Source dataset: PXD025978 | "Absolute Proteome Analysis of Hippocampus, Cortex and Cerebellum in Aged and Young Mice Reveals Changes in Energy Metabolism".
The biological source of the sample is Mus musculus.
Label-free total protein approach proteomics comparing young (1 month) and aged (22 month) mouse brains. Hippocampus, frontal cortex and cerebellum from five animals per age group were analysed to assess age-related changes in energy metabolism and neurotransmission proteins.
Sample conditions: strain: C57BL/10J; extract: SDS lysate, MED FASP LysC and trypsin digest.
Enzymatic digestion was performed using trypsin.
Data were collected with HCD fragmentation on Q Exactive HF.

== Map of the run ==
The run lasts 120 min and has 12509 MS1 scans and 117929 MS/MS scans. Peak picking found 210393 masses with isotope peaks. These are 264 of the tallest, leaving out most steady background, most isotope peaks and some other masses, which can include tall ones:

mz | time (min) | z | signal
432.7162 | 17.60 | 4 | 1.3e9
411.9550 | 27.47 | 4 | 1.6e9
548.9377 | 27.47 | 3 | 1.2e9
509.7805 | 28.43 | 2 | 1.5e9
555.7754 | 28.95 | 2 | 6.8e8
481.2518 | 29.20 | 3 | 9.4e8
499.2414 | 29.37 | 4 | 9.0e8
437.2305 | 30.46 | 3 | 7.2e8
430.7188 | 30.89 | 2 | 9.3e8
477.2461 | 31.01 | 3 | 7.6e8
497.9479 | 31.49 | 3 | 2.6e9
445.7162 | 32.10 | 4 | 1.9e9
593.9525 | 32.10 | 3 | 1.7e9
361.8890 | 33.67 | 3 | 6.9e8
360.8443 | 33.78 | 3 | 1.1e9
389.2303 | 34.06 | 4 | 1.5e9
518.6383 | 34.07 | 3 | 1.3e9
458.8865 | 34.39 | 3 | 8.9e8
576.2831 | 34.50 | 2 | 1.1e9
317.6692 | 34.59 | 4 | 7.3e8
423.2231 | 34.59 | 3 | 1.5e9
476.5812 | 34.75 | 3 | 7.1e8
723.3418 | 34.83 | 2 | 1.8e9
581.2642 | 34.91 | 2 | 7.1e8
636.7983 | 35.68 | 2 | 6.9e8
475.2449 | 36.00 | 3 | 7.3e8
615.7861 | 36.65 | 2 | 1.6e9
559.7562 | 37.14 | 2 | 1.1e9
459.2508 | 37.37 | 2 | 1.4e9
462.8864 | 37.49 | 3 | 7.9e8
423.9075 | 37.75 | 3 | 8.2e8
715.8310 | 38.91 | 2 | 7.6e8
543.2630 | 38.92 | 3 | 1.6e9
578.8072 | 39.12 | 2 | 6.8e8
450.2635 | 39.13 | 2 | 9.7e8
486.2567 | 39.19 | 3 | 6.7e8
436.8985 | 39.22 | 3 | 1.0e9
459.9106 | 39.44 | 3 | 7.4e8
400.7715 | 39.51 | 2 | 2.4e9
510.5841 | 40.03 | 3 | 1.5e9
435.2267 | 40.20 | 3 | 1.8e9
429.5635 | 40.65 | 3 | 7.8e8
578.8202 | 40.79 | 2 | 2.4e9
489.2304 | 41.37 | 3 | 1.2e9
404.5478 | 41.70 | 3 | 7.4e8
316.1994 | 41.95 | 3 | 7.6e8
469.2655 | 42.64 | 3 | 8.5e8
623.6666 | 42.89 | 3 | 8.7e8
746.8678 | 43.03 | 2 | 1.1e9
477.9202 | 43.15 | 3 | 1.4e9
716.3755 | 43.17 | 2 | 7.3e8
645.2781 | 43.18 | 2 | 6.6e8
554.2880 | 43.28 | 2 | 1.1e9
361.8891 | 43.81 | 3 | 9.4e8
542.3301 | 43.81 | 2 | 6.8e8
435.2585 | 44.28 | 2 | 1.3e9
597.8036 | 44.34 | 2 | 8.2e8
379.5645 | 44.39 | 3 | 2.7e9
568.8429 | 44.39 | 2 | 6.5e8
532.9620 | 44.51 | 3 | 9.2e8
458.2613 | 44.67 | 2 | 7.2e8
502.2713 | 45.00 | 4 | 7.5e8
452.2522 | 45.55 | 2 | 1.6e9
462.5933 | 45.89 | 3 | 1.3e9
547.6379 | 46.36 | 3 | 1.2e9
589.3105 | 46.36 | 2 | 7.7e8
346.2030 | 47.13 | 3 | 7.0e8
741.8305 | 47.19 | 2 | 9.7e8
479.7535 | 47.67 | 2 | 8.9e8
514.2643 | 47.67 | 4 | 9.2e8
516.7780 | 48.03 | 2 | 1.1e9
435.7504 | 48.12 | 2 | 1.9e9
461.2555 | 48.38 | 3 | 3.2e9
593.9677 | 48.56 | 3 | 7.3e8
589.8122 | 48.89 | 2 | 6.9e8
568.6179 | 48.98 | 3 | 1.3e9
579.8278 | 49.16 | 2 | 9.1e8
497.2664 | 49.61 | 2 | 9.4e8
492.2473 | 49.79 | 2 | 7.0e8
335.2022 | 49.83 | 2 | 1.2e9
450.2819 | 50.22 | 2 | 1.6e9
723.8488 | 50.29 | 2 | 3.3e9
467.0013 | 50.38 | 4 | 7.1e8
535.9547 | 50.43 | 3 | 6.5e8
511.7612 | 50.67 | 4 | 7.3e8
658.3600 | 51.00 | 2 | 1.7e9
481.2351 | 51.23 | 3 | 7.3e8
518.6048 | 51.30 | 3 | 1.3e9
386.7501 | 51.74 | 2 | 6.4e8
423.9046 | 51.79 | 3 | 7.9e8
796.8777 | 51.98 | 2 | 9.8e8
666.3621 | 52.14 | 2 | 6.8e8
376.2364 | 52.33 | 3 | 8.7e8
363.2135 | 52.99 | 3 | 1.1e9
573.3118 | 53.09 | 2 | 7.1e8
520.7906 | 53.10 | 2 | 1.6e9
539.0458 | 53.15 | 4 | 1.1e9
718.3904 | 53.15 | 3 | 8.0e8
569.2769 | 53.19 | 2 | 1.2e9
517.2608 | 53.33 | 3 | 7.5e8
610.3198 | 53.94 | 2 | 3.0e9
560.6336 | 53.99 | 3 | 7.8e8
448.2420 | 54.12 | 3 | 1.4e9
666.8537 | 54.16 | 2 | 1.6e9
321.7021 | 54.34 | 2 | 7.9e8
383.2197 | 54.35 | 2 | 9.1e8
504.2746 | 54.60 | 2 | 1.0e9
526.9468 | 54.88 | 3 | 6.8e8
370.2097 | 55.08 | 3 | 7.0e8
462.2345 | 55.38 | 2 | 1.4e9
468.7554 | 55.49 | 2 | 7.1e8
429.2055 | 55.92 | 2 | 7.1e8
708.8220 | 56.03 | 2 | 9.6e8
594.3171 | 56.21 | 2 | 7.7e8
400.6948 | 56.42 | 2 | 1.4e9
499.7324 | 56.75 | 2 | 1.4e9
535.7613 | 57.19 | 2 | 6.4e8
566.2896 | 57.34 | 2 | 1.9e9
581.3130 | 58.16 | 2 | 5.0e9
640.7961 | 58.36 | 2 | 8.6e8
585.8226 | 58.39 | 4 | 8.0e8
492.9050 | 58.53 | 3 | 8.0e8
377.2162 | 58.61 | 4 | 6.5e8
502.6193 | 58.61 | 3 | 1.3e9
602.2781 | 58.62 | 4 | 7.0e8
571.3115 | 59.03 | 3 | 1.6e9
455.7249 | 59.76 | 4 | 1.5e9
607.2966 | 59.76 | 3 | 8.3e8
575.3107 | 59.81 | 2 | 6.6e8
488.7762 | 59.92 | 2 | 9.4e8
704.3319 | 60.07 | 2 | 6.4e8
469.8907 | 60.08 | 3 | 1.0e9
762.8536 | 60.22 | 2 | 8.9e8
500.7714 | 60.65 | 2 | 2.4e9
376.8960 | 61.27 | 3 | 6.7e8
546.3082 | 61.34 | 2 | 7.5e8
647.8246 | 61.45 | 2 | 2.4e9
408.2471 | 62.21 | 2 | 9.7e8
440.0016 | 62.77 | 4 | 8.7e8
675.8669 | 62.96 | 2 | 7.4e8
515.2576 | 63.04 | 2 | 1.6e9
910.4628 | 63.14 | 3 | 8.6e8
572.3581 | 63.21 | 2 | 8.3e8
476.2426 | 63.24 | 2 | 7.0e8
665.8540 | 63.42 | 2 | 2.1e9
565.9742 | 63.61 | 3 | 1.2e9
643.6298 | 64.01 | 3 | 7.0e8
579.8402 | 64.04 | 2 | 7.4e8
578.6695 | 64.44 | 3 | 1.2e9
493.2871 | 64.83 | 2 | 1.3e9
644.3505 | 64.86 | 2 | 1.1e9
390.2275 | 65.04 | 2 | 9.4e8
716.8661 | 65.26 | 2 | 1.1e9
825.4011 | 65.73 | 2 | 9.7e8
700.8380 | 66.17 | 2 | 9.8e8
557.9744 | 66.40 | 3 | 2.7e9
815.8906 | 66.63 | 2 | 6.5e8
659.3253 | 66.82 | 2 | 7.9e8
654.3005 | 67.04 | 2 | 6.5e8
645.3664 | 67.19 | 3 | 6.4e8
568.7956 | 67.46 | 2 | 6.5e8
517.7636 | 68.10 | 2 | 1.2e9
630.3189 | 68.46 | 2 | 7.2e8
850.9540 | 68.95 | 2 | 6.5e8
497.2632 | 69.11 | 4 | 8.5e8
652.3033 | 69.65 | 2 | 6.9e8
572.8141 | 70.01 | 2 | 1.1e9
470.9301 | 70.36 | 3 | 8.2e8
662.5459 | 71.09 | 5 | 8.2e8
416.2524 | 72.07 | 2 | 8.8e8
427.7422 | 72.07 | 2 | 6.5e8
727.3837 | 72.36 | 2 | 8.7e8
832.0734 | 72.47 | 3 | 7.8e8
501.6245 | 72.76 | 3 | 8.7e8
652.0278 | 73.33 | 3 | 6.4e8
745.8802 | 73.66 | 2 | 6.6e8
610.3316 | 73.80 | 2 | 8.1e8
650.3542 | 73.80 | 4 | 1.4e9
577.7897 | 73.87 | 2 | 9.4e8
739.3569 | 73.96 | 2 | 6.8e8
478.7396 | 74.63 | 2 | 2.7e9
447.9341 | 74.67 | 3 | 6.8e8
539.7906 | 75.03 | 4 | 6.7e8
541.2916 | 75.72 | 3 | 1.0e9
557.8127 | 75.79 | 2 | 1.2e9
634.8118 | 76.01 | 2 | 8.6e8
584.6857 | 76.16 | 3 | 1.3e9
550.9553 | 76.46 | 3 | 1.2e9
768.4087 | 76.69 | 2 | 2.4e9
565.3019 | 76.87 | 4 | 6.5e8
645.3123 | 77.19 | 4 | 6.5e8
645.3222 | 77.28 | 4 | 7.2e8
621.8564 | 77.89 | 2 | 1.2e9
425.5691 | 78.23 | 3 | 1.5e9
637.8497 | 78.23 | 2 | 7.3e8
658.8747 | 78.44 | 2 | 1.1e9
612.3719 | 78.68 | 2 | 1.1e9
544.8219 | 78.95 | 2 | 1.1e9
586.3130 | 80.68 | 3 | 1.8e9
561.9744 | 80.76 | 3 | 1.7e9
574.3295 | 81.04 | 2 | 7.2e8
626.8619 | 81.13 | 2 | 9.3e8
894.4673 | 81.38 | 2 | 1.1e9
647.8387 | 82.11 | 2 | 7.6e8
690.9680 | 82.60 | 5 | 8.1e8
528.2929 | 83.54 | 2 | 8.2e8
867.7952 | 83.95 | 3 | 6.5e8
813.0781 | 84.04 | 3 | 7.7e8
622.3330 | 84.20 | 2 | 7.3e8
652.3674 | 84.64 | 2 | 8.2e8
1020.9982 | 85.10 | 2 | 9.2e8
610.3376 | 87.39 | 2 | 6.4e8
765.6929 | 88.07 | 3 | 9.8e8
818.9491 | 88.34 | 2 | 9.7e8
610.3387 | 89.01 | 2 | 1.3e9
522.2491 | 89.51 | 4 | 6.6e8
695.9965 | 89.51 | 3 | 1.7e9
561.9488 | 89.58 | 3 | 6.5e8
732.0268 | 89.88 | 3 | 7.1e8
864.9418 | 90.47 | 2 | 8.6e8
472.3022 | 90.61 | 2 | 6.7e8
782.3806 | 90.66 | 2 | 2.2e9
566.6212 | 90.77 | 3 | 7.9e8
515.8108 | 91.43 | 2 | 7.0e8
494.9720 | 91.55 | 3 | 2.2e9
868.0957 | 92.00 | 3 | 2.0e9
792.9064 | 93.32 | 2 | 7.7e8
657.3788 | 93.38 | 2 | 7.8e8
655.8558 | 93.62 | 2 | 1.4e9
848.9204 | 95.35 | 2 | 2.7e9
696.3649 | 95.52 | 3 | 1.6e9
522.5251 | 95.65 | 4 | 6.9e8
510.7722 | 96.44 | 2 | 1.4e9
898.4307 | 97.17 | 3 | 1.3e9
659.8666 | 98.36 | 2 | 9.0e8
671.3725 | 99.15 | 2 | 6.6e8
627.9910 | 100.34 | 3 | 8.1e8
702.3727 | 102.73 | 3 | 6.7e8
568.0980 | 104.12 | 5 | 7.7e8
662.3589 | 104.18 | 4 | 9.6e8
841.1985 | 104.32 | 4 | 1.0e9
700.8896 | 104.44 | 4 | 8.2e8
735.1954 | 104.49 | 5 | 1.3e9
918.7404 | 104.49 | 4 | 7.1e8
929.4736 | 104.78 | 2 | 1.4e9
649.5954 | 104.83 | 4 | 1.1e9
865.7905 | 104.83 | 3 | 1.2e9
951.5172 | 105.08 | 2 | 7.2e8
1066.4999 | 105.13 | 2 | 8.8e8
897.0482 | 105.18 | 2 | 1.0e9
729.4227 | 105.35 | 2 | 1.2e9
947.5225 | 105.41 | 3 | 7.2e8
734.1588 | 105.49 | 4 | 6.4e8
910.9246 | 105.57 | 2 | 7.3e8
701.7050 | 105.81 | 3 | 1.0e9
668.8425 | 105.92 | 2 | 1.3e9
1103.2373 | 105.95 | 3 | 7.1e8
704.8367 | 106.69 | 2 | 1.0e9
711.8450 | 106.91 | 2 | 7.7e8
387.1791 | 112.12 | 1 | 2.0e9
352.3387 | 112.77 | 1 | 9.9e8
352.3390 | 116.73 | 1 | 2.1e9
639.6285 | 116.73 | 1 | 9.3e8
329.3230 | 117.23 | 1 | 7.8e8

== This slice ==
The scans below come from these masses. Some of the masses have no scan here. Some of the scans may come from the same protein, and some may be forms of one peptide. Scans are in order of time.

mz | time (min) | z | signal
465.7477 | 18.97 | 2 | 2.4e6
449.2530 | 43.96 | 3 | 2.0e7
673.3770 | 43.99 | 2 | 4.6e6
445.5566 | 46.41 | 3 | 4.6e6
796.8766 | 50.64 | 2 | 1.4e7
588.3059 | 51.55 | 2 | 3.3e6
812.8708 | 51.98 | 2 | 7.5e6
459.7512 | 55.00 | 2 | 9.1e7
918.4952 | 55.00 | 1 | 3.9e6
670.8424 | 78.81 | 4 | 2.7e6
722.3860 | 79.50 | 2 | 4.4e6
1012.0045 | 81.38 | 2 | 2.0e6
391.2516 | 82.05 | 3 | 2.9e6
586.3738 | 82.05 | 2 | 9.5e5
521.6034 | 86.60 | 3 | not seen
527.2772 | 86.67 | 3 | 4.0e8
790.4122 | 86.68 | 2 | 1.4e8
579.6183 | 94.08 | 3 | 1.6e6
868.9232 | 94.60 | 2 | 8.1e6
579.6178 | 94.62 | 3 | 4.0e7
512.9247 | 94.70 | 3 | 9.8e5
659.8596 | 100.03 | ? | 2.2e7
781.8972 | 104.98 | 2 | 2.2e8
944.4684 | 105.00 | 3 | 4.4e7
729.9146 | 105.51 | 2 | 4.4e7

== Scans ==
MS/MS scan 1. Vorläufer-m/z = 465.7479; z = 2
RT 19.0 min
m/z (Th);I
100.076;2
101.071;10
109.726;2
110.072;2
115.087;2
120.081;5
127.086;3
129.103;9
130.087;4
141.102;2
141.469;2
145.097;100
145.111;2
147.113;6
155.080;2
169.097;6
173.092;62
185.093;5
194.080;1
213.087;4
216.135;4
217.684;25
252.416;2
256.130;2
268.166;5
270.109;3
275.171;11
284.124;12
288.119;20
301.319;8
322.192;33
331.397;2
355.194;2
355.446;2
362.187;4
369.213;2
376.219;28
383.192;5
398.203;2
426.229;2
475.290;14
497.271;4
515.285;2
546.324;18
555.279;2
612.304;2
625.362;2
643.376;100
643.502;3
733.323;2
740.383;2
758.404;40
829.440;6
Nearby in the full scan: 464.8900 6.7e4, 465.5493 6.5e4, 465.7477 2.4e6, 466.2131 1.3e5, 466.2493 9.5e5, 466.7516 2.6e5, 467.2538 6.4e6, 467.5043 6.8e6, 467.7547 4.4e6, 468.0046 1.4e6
Possible sequences:
- TADPAVTGAK: almost certain, 99%
Peak identities:
129.103  y1-H2O
130.087  y1-NH3
141.102  PA-CO internal
145.097  a2
147.113  y1
155.080  b2-H2O
169.097  PA internal
173.092  b2
185.093  DP-CO internal
213.087  DP internal
268.166  PAV internal
270.109  b3-H2O
275.171  y3
284.124  ADP internal
288.119  b3
322.192  y7++
369.213  PAVT internal
376.219  y4
383.192  DPAV internal
475.290  y5
497.271  PAVTGA internal
546.324  y6
555.279  b6
625.362  y7-H2O
643.376  y7
758.404  y8
829.440  y9

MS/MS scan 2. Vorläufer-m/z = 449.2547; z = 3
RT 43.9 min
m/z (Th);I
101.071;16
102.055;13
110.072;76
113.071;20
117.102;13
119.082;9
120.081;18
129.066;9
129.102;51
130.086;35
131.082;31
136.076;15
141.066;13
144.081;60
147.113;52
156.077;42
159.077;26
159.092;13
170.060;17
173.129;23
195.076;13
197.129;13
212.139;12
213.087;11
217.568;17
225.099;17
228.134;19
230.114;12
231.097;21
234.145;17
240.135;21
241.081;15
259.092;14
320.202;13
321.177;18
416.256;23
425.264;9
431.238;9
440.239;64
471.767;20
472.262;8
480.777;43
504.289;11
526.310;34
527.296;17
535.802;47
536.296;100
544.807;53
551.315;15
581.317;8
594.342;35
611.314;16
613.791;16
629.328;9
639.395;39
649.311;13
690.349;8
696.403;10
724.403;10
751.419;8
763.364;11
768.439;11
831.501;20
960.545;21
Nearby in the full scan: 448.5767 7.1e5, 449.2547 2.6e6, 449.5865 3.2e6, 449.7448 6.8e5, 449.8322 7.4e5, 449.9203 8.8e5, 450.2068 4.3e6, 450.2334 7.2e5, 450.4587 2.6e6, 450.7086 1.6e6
Possible sequences:
- GTVQEAGRLLSSK: almost certain, 99%
Peak identities:
101.071  immonium Q
102.055  immonium E
129.066  AG internal
129.102  y1-H2O
130.086  y1-NH3
131.082  a2
141.066  b2-H2O
147.113  y1
159.077  b2
228.134  VQ internal
234.145  y2
240.135  b3-H2O
321.177  y3
416.256  y8++
471.767  y9-H2O++
472.262  y9-NH3++
480.777  y9++
504.289  b10-H2O++
535.802  y10-H2O++
536.296  y10-NH3++
544.807  y10++
594.342  y11++
831.501  y8
960.545  y9

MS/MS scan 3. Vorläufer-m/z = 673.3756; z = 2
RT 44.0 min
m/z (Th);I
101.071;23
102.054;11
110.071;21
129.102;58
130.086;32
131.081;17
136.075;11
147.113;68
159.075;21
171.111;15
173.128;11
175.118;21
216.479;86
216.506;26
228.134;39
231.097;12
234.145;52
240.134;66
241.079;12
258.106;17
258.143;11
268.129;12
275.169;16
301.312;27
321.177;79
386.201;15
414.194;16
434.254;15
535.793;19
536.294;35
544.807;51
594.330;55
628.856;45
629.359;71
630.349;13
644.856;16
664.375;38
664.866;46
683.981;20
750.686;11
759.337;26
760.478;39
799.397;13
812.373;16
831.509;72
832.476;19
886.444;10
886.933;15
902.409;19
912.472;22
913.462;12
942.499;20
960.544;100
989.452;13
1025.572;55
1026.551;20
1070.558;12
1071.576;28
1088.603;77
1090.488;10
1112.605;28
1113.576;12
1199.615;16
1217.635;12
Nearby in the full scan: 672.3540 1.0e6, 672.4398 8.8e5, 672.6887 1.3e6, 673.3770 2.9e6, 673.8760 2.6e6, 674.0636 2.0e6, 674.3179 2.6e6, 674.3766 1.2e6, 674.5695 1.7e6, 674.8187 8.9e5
Same neutral mass as scan 2, in a different charge state and at about the same time. Recurring here: scan 2's b2, y1, y2, y3, y8, y9, y10++ and y11++.
Possible sequences:
- GTVQEAGRLLSSK: almost certain, 99%
Peak identities:
101.071  immonium Q
102.054  immonium E
129.102  y1-H2O
130.086  y1-NH3
131.081  a2
147.113  y1
159.075  b2
228.134  VQ internal
234.145  y2
240.134  b3-H2O
258.106  QE internal
258.143  b3
321.177  y3
386.201  b4
434.254  y4
535.793  y10-H2O++
536.294  y10-NH3++
544.807  y10++
594.330  y11++
644.856  y12++
664.375  p-H2O++
664.866  p-NH3++
760.478  y7
799.397  b8
831.509  y8
912.472  b9
960.544  y9
1025.572  b10
1071.576  y10-NH3
1088.603  y10
1112.605  b11
1199.615  b12

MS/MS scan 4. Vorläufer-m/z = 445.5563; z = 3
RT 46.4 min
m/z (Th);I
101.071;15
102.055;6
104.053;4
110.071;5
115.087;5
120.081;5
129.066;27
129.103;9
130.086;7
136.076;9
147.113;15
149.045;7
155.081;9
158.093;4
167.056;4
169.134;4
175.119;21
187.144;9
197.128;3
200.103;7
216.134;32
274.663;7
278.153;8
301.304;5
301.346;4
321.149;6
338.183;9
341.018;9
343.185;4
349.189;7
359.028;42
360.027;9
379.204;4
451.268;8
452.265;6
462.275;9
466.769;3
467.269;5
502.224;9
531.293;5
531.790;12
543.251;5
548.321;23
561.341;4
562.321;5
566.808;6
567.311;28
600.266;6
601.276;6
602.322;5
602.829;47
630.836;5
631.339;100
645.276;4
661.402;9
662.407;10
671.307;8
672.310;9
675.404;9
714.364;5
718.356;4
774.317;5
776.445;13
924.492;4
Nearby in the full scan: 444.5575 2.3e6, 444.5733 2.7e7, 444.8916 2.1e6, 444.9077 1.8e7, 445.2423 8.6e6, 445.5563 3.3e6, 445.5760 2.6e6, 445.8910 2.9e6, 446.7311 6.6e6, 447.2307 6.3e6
Possible sequences:
- QRDMNEVLAMK: highly likely, 90%
Peak identities:
101.071  a1
102.055  immonium E
104.053  immonium M
129.103  y1-H2O
130.086  y1-NH3
147.113  y1
278.153  y2
349.189  y3
462.275  y4
561.341  y5
645.276  b5
774.317  b6

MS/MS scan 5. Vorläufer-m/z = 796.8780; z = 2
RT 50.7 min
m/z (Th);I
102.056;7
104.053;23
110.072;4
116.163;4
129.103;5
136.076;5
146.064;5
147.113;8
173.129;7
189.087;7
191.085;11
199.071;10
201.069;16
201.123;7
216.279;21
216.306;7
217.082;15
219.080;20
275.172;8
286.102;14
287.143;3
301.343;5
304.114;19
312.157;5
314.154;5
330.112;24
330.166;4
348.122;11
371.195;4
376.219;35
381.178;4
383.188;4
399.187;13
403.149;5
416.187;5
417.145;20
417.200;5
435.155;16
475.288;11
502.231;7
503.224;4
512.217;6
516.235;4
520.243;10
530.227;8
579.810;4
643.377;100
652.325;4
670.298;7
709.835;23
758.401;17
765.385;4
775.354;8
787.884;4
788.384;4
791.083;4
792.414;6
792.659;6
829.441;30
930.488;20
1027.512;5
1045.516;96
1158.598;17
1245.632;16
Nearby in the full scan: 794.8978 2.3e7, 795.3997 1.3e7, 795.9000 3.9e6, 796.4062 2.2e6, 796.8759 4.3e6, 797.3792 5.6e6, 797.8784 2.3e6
Against scan 1, this peptide measures about 662.26 Da heavier. The peaks in common include scan 1's y1, y3, y4, y5, y7, y8 and y9.
Possible sequences:
- MSESLDTADPAVTGAK: almost certain, 99%
Peak identities:
102.056  immonium E
104.053  immonium M
129.103  y1-H2O
147.113  y1
189.087  SE-CO internal
191.085  a2
199.071  SE-H2O internal
201.069  b2-H2O
201.123  y2-NH3
217.082  SE internal
219.080  b2
275.172  y3
286.102  SES-H2O internal
304.114  SES internal
312.157  ESL-H2O internal
330.112  b3-H2O
330.166  ESL internal
348.122  b3
371.195  y8-NH3++
376.219  y4
403.149  DTAD internal
417.145  b4-H2O
417.200  SESL internal
435.155  b4
475.288  y5
530.227  b5-H2O
643.377  y7
758.401  y8
829.441  y9
930.488  y10
1027.512  y11-H2O
1045.516  y11
1158.598  y12
1245.632  y13

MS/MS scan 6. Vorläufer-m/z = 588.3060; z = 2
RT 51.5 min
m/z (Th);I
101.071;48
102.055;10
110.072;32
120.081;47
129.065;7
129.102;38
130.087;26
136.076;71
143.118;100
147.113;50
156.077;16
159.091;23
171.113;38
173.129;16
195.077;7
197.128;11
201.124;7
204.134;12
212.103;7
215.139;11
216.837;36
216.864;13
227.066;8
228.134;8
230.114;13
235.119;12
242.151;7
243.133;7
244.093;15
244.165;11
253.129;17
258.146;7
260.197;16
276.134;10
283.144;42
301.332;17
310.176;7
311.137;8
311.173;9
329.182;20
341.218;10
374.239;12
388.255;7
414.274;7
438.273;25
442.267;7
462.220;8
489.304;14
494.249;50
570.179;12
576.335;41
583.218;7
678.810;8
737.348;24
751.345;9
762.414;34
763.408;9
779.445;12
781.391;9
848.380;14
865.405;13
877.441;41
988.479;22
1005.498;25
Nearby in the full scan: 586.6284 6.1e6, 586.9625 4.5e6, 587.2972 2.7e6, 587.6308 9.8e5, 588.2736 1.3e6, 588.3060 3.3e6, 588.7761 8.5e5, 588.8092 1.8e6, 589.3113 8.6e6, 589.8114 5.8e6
Possible sequences:
- AVQDWSTQIK: almost certain, 99%
Peak identities:
101.071  immonium Q
129.102  y1-H2O
130.087  y1-NH3
143.118  a2
147.113  y1
159.091  immonium W
171.113  b2
260.197  y2
388.255  y3
489.304  y4
494.249  y8-H2O++
576.335  y5
762.414  y6
877.441  y7
988.479  y8-NH3
1005.498  y8

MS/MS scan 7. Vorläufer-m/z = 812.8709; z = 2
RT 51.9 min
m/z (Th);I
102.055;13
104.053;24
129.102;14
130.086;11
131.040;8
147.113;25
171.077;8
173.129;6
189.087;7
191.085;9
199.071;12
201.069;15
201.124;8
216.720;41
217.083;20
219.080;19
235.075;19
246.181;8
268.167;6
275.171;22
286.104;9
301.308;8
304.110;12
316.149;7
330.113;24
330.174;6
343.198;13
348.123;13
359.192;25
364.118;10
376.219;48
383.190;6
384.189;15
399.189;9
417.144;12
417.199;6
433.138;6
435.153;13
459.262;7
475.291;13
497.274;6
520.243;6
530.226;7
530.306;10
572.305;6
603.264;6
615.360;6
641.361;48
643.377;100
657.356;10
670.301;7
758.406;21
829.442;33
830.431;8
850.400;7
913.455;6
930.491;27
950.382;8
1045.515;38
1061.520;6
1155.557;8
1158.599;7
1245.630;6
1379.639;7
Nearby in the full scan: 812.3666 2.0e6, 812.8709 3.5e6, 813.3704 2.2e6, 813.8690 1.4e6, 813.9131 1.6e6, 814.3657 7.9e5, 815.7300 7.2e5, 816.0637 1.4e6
Possible sequences: unknown

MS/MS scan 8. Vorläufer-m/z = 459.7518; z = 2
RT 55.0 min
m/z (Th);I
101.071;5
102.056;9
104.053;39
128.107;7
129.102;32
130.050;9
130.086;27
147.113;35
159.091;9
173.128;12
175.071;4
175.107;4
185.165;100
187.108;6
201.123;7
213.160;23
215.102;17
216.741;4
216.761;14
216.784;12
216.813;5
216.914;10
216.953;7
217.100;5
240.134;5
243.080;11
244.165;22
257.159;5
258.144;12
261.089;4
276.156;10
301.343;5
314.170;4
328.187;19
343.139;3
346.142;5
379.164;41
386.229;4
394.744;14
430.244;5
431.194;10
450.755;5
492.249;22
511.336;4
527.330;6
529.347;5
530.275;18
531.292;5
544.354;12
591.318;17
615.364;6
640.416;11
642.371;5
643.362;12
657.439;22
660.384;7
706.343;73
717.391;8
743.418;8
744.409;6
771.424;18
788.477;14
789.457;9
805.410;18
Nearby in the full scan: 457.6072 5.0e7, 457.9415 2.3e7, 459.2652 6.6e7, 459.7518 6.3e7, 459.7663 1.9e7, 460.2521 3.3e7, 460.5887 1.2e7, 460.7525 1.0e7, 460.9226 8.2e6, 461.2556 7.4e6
Possible sequences:
- LVDVICEK: almost certain, 99%
Peak identities:
102.056  immonium E
129.102  y1-H2O
130.086  y1-NH3
147.113  y1
185.165  a2
187.108  VD-CO internal
213.160  b2
215.102  VD internal
217.100  IC internal
258.144  y2-H2O
276.156  y2
314.170  VDV internal
328.187  b3
346.142  ICE internal
379.164  y3
431.194  DVIC internal
492.249  y4
591.318  y5
706.343  y6
805.410  y7

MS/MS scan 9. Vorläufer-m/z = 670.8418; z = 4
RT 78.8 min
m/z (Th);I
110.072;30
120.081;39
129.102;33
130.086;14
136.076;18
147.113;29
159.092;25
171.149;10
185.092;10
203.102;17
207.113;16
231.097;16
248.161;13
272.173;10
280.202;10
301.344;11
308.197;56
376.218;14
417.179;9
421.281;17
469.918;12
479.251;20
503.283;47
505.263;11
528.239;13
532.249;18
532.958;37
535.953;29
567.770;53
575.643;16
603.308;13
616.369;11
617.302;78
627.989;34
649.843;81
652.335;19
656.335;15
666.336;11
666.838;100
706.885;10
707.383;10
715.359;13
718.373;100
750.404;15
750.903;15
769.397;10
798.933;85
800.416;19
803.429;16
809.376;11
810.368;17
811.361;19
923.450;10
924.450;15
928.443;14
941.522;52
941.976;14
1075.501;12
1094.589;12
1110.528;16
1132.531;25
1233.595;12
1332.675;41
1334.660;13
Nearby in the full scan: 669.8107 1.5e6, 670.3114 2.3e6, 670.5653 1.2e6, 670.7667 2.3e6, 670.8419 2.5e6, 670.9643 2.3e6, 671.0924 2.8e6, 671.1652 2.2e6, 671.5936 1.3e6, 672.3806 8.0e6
Possible sequences:
- VVSSERGRQLADHLGFEFFEASAK: highly likely, 90%
Peak identities:
110.072  immonium H
120.081  immonium F
129.102  y1-H2O
130.086  y1-NH3
147.113  y1
171.149  a2
376.218  y4
479.251  b13+++
505.263  y5
535.953  b15+++
627.989  b17+++
649.843  b12++
652.335  y6
666.336  p-H2O++++
718.373  b13++
803.429  b15++
928.443  y8
1075.501  y9
1132.531  y10

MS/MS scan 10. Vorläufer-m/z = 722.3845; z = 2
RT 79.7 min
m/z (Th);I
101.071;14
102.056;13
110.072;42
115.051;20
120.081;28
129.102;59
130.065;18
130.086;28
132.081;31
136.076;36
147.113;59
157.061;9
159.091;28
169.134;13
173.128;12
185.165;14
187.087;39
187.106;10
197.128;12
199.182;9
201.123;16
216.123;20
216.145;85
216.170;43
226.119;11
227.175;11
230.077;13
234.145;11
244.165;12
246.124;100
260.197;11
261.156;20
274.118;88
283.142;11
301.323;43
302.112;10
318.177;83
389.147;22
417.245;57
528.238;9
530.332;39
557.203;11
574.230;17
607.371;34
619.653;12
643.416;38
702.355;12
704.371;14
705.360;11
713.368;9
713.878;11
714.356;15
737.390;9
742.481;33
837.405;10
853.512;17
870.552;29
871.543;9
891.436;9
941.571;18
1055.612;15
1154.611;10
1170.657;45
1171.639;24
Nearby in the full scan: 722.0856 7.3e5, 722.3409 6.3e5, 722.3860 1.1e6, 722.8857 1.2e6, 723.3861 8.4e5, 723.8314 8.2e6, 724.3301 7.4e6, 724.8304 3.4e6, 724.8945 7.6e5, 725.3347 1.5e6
Possible sequences:
- SWDNAQVLLVGNK: more likely than not, 75%
- SWDNAQVILVGNK: less likely, 20%
The I/L forms fit the peaks equally well.
Peak identities, taking the likeliest candidate:
101.071  immonium Q
129.102  y1-H2O
130.086  y1-NH3
147.113  y1
159.091  immonium W
199.182  LL-CO internal
227.175  LL internal
230.077  DN internal
246.124  a2
261.156  y2
274.118  b2
302.112  WD internal
318.177  y3
389.147  b3
417.245  y4
530.332  y5
557.203  b5-NH3
574.230  b5
643.416  y6
713.368  p-H2O++
713.878  p-NH3++
742.481  y7
853.512  y8-NH3
870.552  y8
941.571  y9
1055.612  y10
1170.657  y11

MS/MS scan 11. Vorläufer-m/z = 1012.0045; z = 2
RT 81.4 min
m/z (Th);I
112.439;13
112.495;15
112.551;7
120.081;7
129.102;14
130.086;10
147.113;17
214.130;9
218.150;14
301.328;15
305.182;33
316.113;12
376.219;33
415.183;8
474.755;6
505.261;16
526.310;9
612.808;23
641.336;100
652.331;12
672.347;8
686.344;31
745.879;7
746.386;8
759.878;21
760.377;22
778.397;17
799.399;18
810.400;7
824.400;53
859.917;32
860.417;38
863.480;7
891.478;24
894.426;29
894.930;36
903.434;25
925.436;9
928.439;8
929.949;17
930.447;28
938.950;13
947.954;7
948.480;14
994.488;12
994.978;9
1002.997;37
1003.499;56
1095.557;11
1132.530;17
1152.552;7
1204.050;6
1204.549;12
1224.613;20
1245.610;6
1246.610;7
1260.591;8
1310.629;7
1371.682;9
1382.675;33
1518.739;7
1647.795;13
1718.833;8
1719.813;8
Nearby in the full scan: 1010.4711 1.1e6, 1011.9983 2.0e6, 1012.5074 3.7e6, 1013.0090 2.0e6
Relative to scan 9, the neutral mass is about 657.34 Da lighter. Shared peaks include that scan's y1, y4, y5, y6, y8 and y10. Moved by the same mass, divided by the ion's charge: scan 9's b15++ to 474.755 (b9++ here).
Possible sequences:
- GRQLADHLGFEFFEASAK: almost certain, 99%
Peak identities:
120.081  immonium F
129.102  y1-H2O
130.086  y1-NH3
147.113  y1
214.130  b2
218.150  y2
305.182  y3
376.219  y4
474.755  b9++
505.261  y5
526.310  b5
612.808  b11++
641.336  b6
652.331  y6
686.344  b12++
759.878  b13++
760.377  b13++ M+1
778.397  b7
799.399  y7
824.400  b14++
859.917  b15++
860.417  b15++ M+1
863.480  a8
891.478  b8
894.426  b16-H2O++
894.930  b16-H2O++ M+1
903.434  b16++
928.439  y8
929.949  b17-H2O++
930.447  b17-NH3++
938.950  b17++
1002.997  p-H2O++
1003.499  p-NH3++
1132.530  y10
1224.613  b11
1245.610  y11
1246.610  y11 M+1
1371.682  b12
1382.675  y12
1518.739  b13
1647.795  b14
1718.833  b15

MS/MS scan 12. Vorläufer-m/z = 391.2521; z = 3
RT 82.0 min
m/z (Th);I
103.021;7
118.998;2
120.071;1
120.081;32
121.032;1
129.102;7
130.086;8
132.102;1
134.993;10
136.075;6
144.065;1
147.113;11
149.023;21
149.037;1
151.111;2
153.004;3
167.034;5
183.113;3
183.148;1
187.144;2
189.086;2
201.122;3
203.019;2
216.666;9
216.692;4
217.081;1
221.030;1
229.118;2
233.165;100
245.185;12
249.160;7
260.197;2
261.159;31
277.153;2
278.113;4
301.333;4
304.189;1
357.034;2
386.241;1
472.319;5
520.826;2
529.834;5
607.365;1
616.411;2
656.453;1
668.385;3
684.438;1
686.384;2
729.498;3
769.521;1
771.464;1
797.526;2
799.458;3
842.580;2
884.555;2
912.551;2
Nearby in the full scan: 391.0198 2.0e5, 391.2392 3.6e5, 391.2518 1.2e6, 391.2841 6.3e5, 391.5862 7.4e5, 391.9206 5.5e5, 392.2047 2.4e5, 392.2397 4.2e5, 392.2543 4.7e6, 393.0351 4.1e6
Possible sequences:
- LDTLIRSLLK: highly likely, 90%
Peak identities:
129.102  y1-H2O
130.086  y1-NH3
147.113  y1
187.144  y3++
201.122  a2
229.118  b2
260.197  y2
472.319  y8++
520.826  y9-H2O++
529.834  y9++
616.411  y5
729.498  y6
799.458  b7
842.580  y7
884.555  a8
912.551  b8

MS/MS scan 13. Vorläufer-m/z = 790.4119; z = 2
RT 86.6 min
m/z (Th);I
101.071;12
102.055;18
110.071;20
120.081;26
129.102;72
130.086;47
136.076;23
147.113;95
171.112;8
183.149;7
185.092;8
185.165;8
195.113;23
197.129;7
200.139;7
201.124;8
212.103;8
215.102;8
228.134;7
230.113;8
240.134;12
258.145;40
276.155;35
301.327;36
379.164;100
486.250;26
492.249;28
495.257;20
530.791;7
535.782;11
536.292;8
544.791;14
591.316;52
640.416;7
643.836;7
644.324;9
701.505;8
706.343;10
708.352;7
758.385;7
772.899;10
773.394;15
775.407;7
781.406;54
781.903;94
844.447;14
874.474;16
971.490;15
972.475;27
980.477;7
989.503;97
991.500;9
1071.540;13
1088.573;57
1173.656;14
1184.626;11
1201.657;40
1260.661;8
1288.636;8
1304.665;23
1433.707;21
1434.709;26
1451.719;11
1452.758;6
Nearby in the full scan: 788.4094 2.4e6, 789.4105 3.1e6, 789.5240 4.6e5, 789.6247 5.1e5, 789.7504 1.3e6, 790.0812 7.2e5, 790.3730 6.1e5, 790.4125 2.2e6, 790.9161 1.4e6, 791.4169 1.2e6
Compared with scan 8, this peptide measures about 661.32 Da heavier. Shared peaks include scan 8's y1, y2, y3, y4, y5 and y6. Shifted by that mass: scan 8's b2 to 874.474 (b7 here), b3 to 989.503 (b8 here).
Possible sequences:
- QTFERLVDVICEK: almost certain, 99%
Peak identities:
101.071  a1
102.055  immonium E
120.081  immonium F
129.102  y1-H2O
130.086  y1-NH3
147.113  y1
212.103  b2-H2O
215.102  VD internal
230.113  b2
258.145  y2-H2O
276.155  y2
379.164  y3
486.250  b8-H2O++
492.249  y4
495.257  b8++
535.782  b9-H2O++
544.791  b9++
591.316  y5
643.836  b11-H2O++
706.343  y6
708.352  b12-H2O++
758.385  b6-NH3
775.407  b6
781.406  p-H2O++
781.903  p-NH3++
874.474  b7
971.490  b8-H2O
972.475  b8-NH3
989.503  b8
1071.540  b9-NH3
1088.573  b9
1173.656  a10
1184.626  b10-NH3
1201.657  b10
1304.665  b11
1433.707  b12
1434.709  b12 M+1

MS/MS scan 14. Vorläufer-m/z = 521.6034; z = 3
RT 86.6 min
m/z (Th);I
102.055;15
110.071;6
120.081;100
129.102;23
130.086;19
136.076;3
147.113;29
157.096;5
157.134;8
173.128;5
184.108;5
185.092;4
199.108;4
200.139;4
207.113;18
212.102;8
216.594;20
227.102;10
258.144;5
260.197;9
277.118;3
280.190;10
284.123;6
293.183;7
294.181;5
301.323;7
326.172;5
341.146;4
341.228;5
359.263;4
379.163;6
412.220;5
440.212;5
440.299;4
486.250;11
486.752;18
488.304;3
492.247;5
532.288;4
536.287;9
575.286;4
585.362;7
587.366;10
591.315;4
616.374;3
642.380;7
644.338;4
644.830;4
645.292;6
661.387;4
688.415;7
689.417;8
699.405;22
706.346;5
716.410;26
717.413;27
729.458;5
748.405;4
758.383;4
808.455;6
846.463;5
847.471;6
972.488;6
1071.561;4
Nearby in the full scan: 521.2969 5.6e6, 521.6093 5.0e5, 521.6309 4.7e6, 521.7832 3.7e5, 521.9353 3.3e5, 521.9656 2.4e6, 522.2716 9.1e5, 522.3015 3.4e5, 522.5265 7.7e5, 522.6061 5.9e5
Relative to scan 13, the neutral mass is about 17.02 Da lighter. Shared peaks include that scan's y1, y3, y4, y5 and y6. Moved by the same mass, divided by the ion's charge: that scan's b6 to 758.383, b8 to 972.488, b8++ to 486.752, b9 to 1071.561, b9++ to 536.287.
Possible sequences:
- (-17.03)-QTFERLVDVICEK: almost certain, 99%
Peak identities:
102.055  immonium E
120.081  immonium F
129.102  y1-H2O
130.086  y1-NH3
147.113  y1
185.092  a2
258.144  y2-H2O
379.163  y3
486.752  b8++
492.247  y4
536.287  b9++
591.315  y5
645.292  b5
706.346  y6
758.383  b6
972.488  b8
1071.561  b9
Looks chimeric with: AIRVFEFGGPEVLK, 3+, precursor 521.30. Ions: y2 260.197, b3 341.228, y3 359.263, b4 440.299, y4 488.304, y5 585.362, b5 587.366, y6 642.380, y7 699.405, b6 716.410

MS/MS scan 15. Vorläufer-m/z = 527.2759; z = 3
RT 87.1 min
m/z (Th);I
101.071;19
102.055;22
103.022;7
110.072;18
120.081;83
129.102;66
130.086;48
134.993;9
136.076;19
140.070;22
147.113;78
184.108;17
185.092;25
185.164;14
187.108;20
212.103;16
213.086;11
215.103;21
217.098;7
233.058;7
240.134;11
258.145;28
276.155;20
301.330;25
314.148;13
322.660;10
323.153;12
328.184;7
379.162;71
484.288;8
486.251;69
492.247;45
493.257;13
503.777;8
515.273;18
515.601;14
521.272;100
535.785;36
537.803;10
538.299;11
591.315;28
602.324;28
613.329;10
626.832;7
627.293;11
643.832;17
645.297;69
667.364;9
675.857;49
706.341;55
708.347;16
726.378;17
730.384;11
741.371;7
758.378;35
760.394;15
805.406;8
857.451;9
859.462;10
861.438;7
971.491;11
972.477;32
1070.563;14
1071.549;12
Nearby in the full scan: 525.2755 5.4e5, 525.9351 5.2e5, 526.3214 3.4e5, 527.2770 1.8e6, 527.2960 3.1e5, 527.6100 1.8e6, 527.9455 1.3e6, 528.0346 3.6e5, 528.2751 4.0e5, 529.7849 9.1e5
The same neutral mass as scan 13, in a different charge state. The peaks in common include that scan's y1, y2, y3, y4, y5 and y6.
Possible sequences:
- QTFERLVDVICEK: almost certain, 99%
Peak identities:
101.071  a1
102.055  immonium E
120.081  immonium F
129.102  y1-H2O
130.086  y1-NH3
147.113  y1
187.108  VD-CO internal
212.103  b2-H2O
213.086  b2-NH3
215.103  VD internal
217.098  IC internal
233.058  CE internal
258.145  y2-H2O
276.155  y2
322.660  b5-H2O++
323.153  b5-NH3++
328.184  LVD internal
379.162  y3
484.288  RLVD internal
486.251  b8-H2O++
492.247  y4
521.272  p-H2O+++
535.785  b9-H2O++
537.803  y9++
591.315  y5
602.324  y10++
643.832  b11-H2O++
645.297  b5-NH3
675.857  y11++
706.341  y6
708.347  b12-H2O++
726.378  y12++
758.378  b6-NH3
805.406  y7
857.451  b7-NH3
971.491  b8-H2O
972.477  b8-NH3
1070.563  b9-H2O
1071.549  b9-NH3

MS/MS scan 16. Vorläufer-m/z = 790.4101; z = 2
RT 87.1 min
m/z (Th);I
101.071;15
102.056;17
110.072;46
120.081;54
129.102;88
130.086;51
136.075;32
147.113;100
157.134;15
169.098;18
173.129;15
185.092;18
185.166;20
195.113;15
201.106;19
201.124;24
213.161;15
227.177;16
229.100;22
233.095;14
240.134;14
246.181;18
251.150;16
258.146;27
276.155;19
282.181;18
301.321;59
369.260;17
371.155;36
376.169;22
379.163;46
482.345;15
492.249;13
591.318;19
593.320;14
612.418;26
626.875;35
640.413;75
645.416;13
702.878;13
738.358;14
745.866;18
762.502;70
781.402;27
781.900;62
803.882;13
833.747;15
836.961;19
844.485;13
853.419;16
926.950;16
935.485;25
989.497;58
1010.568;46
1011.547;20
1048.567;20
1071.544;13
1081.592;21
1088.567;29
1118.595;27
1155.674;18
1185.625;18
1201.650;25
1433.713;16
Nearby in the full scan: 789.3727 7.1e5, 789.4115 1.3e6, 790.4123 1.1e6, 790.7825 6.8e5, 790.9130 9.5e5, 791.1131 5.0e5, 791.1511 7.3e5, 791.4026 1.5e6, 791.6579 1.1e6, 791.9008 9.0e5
The same neutral mass as scan 15, at another charge and at about the same time. The peaks in common include scan 15's y1, y2, y3, y4 and y5.
Possible sequences:
- QTFERLVDVICEK: highly likely, 90%
Peak identities:
101.071  a1
102.056  immonium E
120.081  immonium F
129.102  y1-H2O
130.086  y1-NH3
147.113  y1
258.146  y2-H2O
276.155  y2
369.260  RLV internal
379.163  y3
492.249  y4
591.318  y5
593.320  y10-H2O++
781.402  p-H2O++
781.900  p-NH3++
989.497  b8
1071.544  b9-NH3
1088.567  b9
1185.625  y10-H2O
1201.650  b10
1433.713  b12

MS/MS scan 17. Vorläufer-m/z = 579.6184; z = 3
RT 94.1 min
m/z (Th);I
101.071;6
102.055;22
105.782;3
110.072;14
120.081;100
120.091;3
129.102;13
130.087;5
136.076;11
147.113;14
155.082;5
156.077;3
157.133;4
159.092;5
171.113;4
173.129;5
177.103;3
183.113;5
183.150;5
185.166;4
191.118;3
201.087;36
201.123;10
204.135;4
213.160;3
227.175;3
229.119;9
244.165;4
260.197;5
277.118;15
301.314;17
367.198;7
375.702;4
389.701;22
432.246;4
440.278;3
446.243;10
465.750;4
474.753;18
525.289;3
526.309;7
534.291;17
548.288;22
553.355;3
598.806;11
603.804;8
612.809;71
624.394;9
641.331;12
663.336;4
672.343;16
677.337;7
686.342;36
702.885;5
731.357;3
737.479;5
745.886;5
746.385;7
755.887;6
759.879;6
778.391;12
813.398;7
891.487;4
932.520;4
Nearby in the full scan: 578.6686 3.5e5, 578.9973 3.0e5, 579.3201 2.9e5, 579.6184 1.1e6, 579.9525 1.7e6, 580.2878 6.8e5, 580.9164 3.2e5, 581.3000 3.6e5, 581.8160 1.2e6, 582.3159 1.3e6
Relative to scan 11, the neutral mass is about 286.16 Da lighter. Recurring here: scan 11's b5, b6, b7, b8, b9++, b11++, b12++ and b13++.
Possible sequences:
- GRQLADHLGFEFFEA: almost certain, 99%
Peak identities:
101.071  immonium Q
102.055  immonium E
110.072  immonium H
120.081  immonium F
171.113  LG internal
201.087  y2-H2O
277.118  FE internal
389.701  b7++
446.243  b8++
465.750  b9-H2O++
474.753  b9++
526.309  b5
548.288  b10++
603.804  b11-H2O++
612.809  b11++
641.331  b6
677.337  b12-H2O++
686.342  b12++
759.879  b13++
778.391  b7
891.487  b8

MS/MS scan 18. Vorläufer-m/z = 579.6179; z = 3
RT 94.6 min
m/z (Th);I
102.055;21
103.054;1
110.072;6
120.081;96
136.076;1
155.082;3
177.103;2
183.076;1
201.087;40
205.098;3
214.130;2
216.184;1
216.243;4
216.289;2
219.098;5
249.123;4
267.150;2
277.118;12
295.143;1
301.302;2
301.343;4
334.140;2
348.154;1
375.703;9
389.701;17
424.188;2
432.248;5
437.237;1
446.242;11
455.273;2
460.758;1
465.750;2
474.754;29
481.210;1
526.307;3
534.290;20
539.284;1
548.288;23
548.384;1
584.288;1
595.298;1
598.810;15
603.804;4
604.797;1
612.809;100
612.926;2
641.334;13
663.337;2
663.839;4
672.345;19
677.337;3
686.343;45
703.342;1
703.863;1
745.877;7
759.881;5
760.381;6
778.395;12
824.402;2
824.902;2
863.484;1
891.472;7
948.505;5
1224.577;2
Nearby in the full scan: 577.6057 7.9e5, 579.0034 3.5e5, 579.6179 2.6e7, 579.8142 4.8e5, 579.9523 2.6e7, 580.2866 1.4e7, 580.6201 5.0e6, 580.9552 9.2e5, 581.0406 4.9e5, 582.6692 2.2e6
Same precursor as scan 17. The peaks in common include that scan's b7++, b8, b8++, b9++, b10++, b11++, b12++ and b13++.
Possible sequences:
- GRQLADHLGFEFFEA: almost certain, 99%
Peak identities:
102.055  immonium E
110.072  immonium H
120.081  immonium F
177.103  GF-CO internal
201.087  y2-H2O
205.098  GF internal
214.130  b2
219.098  y2
249.123  FE-CO internal
267.150  FF-CO internal
277.118  FE internal
295.143  FF internal
334.140  GFE internal
348.154  y3-H2O
389.701  b7++
424.188  FEF internal
437.237  b8-H2O++
446.242  b8++
455.273  b4
465.750  b9-H2O++
474.754  b9++
481.210  GFEF internal
526.307  b5
539.284  b10-H2O++
548.288  b10++
603.804  b11-H2O++
612.809  b11++
641.334  b6
677.337  b12-H2O++
686.343  b12++
759.881  b13++
760.381  b7-H2O
778.395  b7
824.402  b14++
824.902  b14++ M+1
863.484  a8
891.472  b8
948.505  b9

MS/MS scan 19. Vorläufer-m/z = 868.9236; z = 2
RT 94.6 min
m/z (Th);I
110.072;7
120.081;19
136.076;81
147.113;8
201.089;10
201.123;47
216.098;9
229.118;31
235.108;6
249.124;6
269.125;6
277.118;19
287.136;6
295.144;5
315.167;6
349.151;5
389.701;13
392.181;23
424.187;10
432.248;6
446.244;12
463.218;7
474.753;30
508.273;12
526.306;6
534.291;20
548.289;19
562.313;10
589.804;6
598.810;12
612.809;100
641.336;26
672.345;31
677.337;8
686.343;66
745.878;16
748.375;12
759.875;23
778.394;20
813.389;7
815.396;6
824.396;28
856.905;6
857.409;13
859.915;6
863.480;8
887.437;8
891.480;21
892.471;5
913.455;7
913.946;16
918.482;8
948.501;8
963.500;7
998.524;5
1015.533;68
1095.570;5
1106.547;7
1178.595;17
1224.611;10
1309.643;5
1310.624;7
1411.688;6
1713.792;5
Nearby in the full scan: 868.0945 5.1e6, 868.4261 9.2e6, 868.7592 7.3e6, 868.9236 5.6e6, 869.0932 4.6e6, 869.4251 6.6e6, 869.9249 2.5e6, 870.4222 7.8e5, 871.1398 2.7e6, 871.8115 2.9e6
The same neutral mass as scan 17, at another charge. Recurring here: scan 17's b7++, b8, b8++, b9++, b10++, b11++, b12++ and b13++.
Possible sequences:
- GRQLADHLGFEFFEA: almost certain, 99%
Peak identities:
110.072  immonium H
120.081  immonium F
201.089  y2-H2O
249.124  FE-CO internal
277.118  FE internal
295.144  FF internal
389.701  b7++
424.187  FEF internal
446.244  b8++
474.753  b9++
526.306  b5
548.289  b10++
612.809  b11++
641.336  b6
677.337  b12-H2O++
686.343  b12++
759.875  b13++
778.394  b7
815.396  b14-H2O++
824.396  b14++
859.915  p-H2O++
863.480  a8
891.480  b8
948.501  b9
1095.570  b10
1224.611  b11

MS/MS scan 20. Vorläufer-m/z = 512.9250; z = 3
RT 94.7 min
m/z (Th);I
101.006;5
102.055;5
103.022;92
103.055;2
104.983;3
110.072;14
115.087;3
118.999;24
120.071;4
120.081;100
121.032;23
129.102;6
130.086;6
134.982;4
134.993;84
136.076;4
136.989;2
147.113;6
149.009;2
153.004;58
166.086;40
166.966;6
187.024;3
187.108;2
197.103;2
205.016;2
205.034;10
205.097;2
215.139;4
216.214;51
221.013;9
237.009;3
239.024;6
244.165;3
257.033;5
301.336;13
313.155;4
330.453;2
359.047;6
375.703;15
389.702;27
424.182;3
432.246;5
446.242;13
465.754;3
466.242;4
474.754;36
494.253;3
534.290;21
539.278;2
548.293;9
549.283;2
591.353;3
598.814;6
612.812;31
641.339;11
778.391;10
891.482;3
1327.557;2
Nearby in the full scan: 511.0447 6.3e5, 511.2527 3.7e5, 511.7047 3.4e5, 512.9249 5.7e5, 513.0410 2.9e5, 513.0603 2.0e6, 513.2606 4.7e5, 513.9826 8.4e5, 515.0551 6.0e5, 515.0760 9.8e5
Against scan 18, the neutral mass is about 200.08 Da lighter. The peaks in common include that scan's b6, b7, b7++, b8, b8++, b9++, b10++ and b11++.
Possible sequences:
- GRQLADHLGFEFF: almost certain, 99%
Peak identities:
102.055  immonium E
110.072  immonium H
120.081  immonium F
166.086  y1
197.103  b2-NH3
313.155  y2
389.702  b7++
424.182  y3-H2O
446.242  b8++
465.754  b9-H2O++
466.242  b9-NH3++
474.754  b9++
539.278  b10-H2O++
548.293  b10++
612.812  b11++
641.339  b6
778.391  b7
891.482  b8

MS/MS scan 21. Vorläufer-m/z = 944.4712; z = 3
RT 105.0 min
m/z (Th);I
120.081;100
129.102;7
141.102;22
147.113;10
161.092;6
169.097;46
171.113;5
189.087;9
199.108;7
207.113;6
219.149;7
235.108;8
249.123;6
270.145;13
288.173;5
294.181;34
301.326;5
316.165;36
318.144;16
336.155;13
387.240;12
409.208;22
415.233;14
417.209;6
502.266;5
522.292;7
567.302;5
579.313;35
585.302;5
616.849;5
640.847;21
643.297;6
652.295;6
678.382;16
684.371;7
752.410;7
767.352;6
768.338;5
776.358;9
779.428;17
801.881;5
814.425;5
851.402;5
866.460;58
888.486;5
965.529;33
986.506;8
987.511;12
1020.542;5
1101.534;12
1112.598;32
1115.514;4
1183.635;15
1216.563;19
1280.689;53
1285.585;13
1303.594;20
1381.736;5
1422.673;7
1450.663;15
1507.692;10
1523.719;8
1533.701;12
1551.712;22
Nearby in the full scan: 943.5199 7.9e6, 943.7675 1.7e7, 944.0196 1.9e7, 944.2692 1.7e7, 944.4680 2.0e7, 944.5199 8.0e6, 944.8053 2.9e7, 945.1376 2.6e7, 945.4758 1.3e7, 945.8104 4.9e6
Possible sequences:
- TSFLFRYADDSFTPAFVSTVGIDFK: almost certain, 99%
Peak identities:
120.081  immonium F
129.102  y1-H2O
141.102  PA-CO internal
147.113  y1
161.092  a2
169.097  PA internal
171.113  GI internal
189.087  b2
199.108  TP internal
207.113  SF-CO internal
235.108  SF internal
249.123  FT internal
270.145  TPA internal
294.181  y2
316.165  PAF internal
318.144  b3-H2O
336.155  b3
409.208  y3
415.233  PAFV internal
502.266  PAFVS internal
522.292  y4
579.313  y5
640.847  y12++
643.297  b11-H2O++
652.295  b11++
678.382  y6
752.410  b6
767.352  b13-H2O++
776.358  b13++
779.428  y7
851.402  b15-H2O++
866.460  y8
965.529  y9
986.506  b8
1101.534  b9
1112.598  y10
1183.635  y11
1216.563  b10
1280.689  y12
1285.585  b11-H2O
1303.594  b11
1381.736  y13
1422.673  a12
1450.663  b12
1523.719  a13
1533.701  b13-H2O
1551.712  b13

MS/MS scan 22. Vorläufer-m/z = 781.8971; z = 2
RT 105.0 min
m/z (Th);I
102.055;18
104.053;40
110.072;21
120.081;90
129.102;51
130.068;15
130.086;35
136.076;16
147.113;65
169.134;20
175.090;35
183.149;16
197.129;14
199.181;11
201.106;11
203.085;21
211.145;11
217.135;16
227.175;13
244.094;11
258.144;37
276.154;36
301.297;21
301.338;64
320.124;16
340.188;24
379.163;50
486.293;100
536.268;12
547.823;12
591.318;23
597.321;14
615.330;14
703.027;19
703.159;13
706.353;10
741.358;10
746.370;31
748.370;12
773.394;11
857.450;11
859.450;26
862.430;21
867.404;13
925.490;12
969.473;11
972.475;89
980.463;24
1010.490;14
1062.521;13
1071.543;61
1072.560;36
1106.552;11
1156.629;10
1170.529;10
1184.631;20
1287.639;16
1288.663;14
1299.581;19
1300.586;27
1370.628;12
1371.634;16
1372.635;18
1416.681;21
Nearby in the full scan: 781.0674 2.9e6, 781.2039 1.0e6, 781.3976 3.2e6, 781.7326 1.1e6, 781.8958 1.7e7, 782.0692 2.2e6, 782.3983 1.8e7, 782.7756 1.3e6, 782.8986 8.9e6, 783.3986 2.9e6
The same neutral mass as scan 14, in a different charge state, but 18 min later. Recurring here: scan 14's b8, b9, y1, y3, y5 and y6.
Possible sequences:
- (-17.03)-QTFERLVDVICEK: almost certain, 99%
Peak identities:
102.055  immonium E
120.081  immonium F
129.102  y1-H2O
130.086  y1-NH3
147.113  y1
258.144  y2-H2O
276.154  y2
379.163  y3
591.318  y5
706.353  y6
741.358  b6-NH3
773.394  p-NH3++
857.450  b7
972.475  b8
1071.543  b9
1156.629  a10
1184.631  b10
1287.639  b11
1416.681  b12

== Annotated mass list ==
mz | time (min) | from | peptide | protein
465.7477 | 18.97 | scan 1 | TADPAVTGAK | Rab3a
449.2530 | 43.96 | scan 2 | GTVQEAGRLLSSK | Ankmy2
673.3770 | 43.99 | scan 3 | GTVQEAGRLLSSK | Ankmy2
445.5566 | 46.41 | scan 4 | QRDMNEVLAMK | Ankmy2
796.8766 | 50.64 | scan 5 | MSESLDTADPAVTGAK | Rab3a
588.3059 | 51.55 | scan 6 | AVQDWSTQIK | Rab3a (or a close relative)
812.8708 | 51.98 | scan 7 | unassigned | -
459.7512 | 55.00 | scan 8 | LVDVICEK | Rab3a
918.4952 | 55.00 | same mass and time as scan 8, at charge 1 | LVDVICEK | Rab3a
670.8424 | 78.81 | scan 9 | VVSSERGRQLADHLGFEFFEASAK | Rab3a
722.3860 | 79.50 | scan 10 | SWDNAQVLLVGNK (I or L uncertain) | Rab3a (or a close relative)
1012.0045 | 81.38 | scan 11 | GRQLADHLGFEFFEASAK | Rab3a
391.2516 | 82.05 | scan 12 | LDTLIRSLLK | Ankmy2
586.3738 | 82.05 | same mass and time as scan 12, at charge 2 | LDTLIRSLLK | Ankmy2
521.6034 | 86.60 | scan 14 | (-17.03)-QTFERLVDVICEK | Rab3a
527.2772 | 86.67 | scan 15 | QTFERLVDVICEK | Rab3a
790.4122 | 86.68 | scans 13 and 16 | QTFERLVDVICEK | Rab3a
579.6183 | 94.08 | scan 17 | GRQLADHLGFEFFEA | Rab3a
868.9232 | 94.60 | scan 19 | GRQLADHLGFEFFEA | Rab3a
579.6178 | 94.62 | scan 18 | GRQLADHLGFEFFEA | Rab3a
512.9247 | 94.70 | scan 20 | GRQLADHLGFEFF | Rab3a
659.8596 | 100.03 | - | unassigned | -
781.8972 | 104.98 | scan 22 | (-17.03)-QTFERLVDVICEK | Rab3a
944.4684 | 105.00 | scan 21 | TSFLFRYADDSFTPAFVSTVGIDFK | Rab3a (or a close relative)
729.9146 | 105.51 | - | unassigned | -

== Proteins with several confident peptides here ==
- Scans 1, 5, 6, 8, 9, 10, 11, 13, 14, 15, 16, 17, 18, 19, 20, 21 and 22: 11 peptides of Ras-related protein Rab-3A (Rab3a, P63011). These scans cover residues 36-60, 112-121, 124-136, 144-167 and 174-202 of its 220 residues. 3 of the peptides could also come from a close relative.
- Scans 2, 3, 4 and 12: 3 peptides of Ankyrin repeat and MYND domain-containing protein 2 (Ankmy2, Q3TPE9). These scans cover residues 23-35, 211-221 and 243-252 of its 440 residues.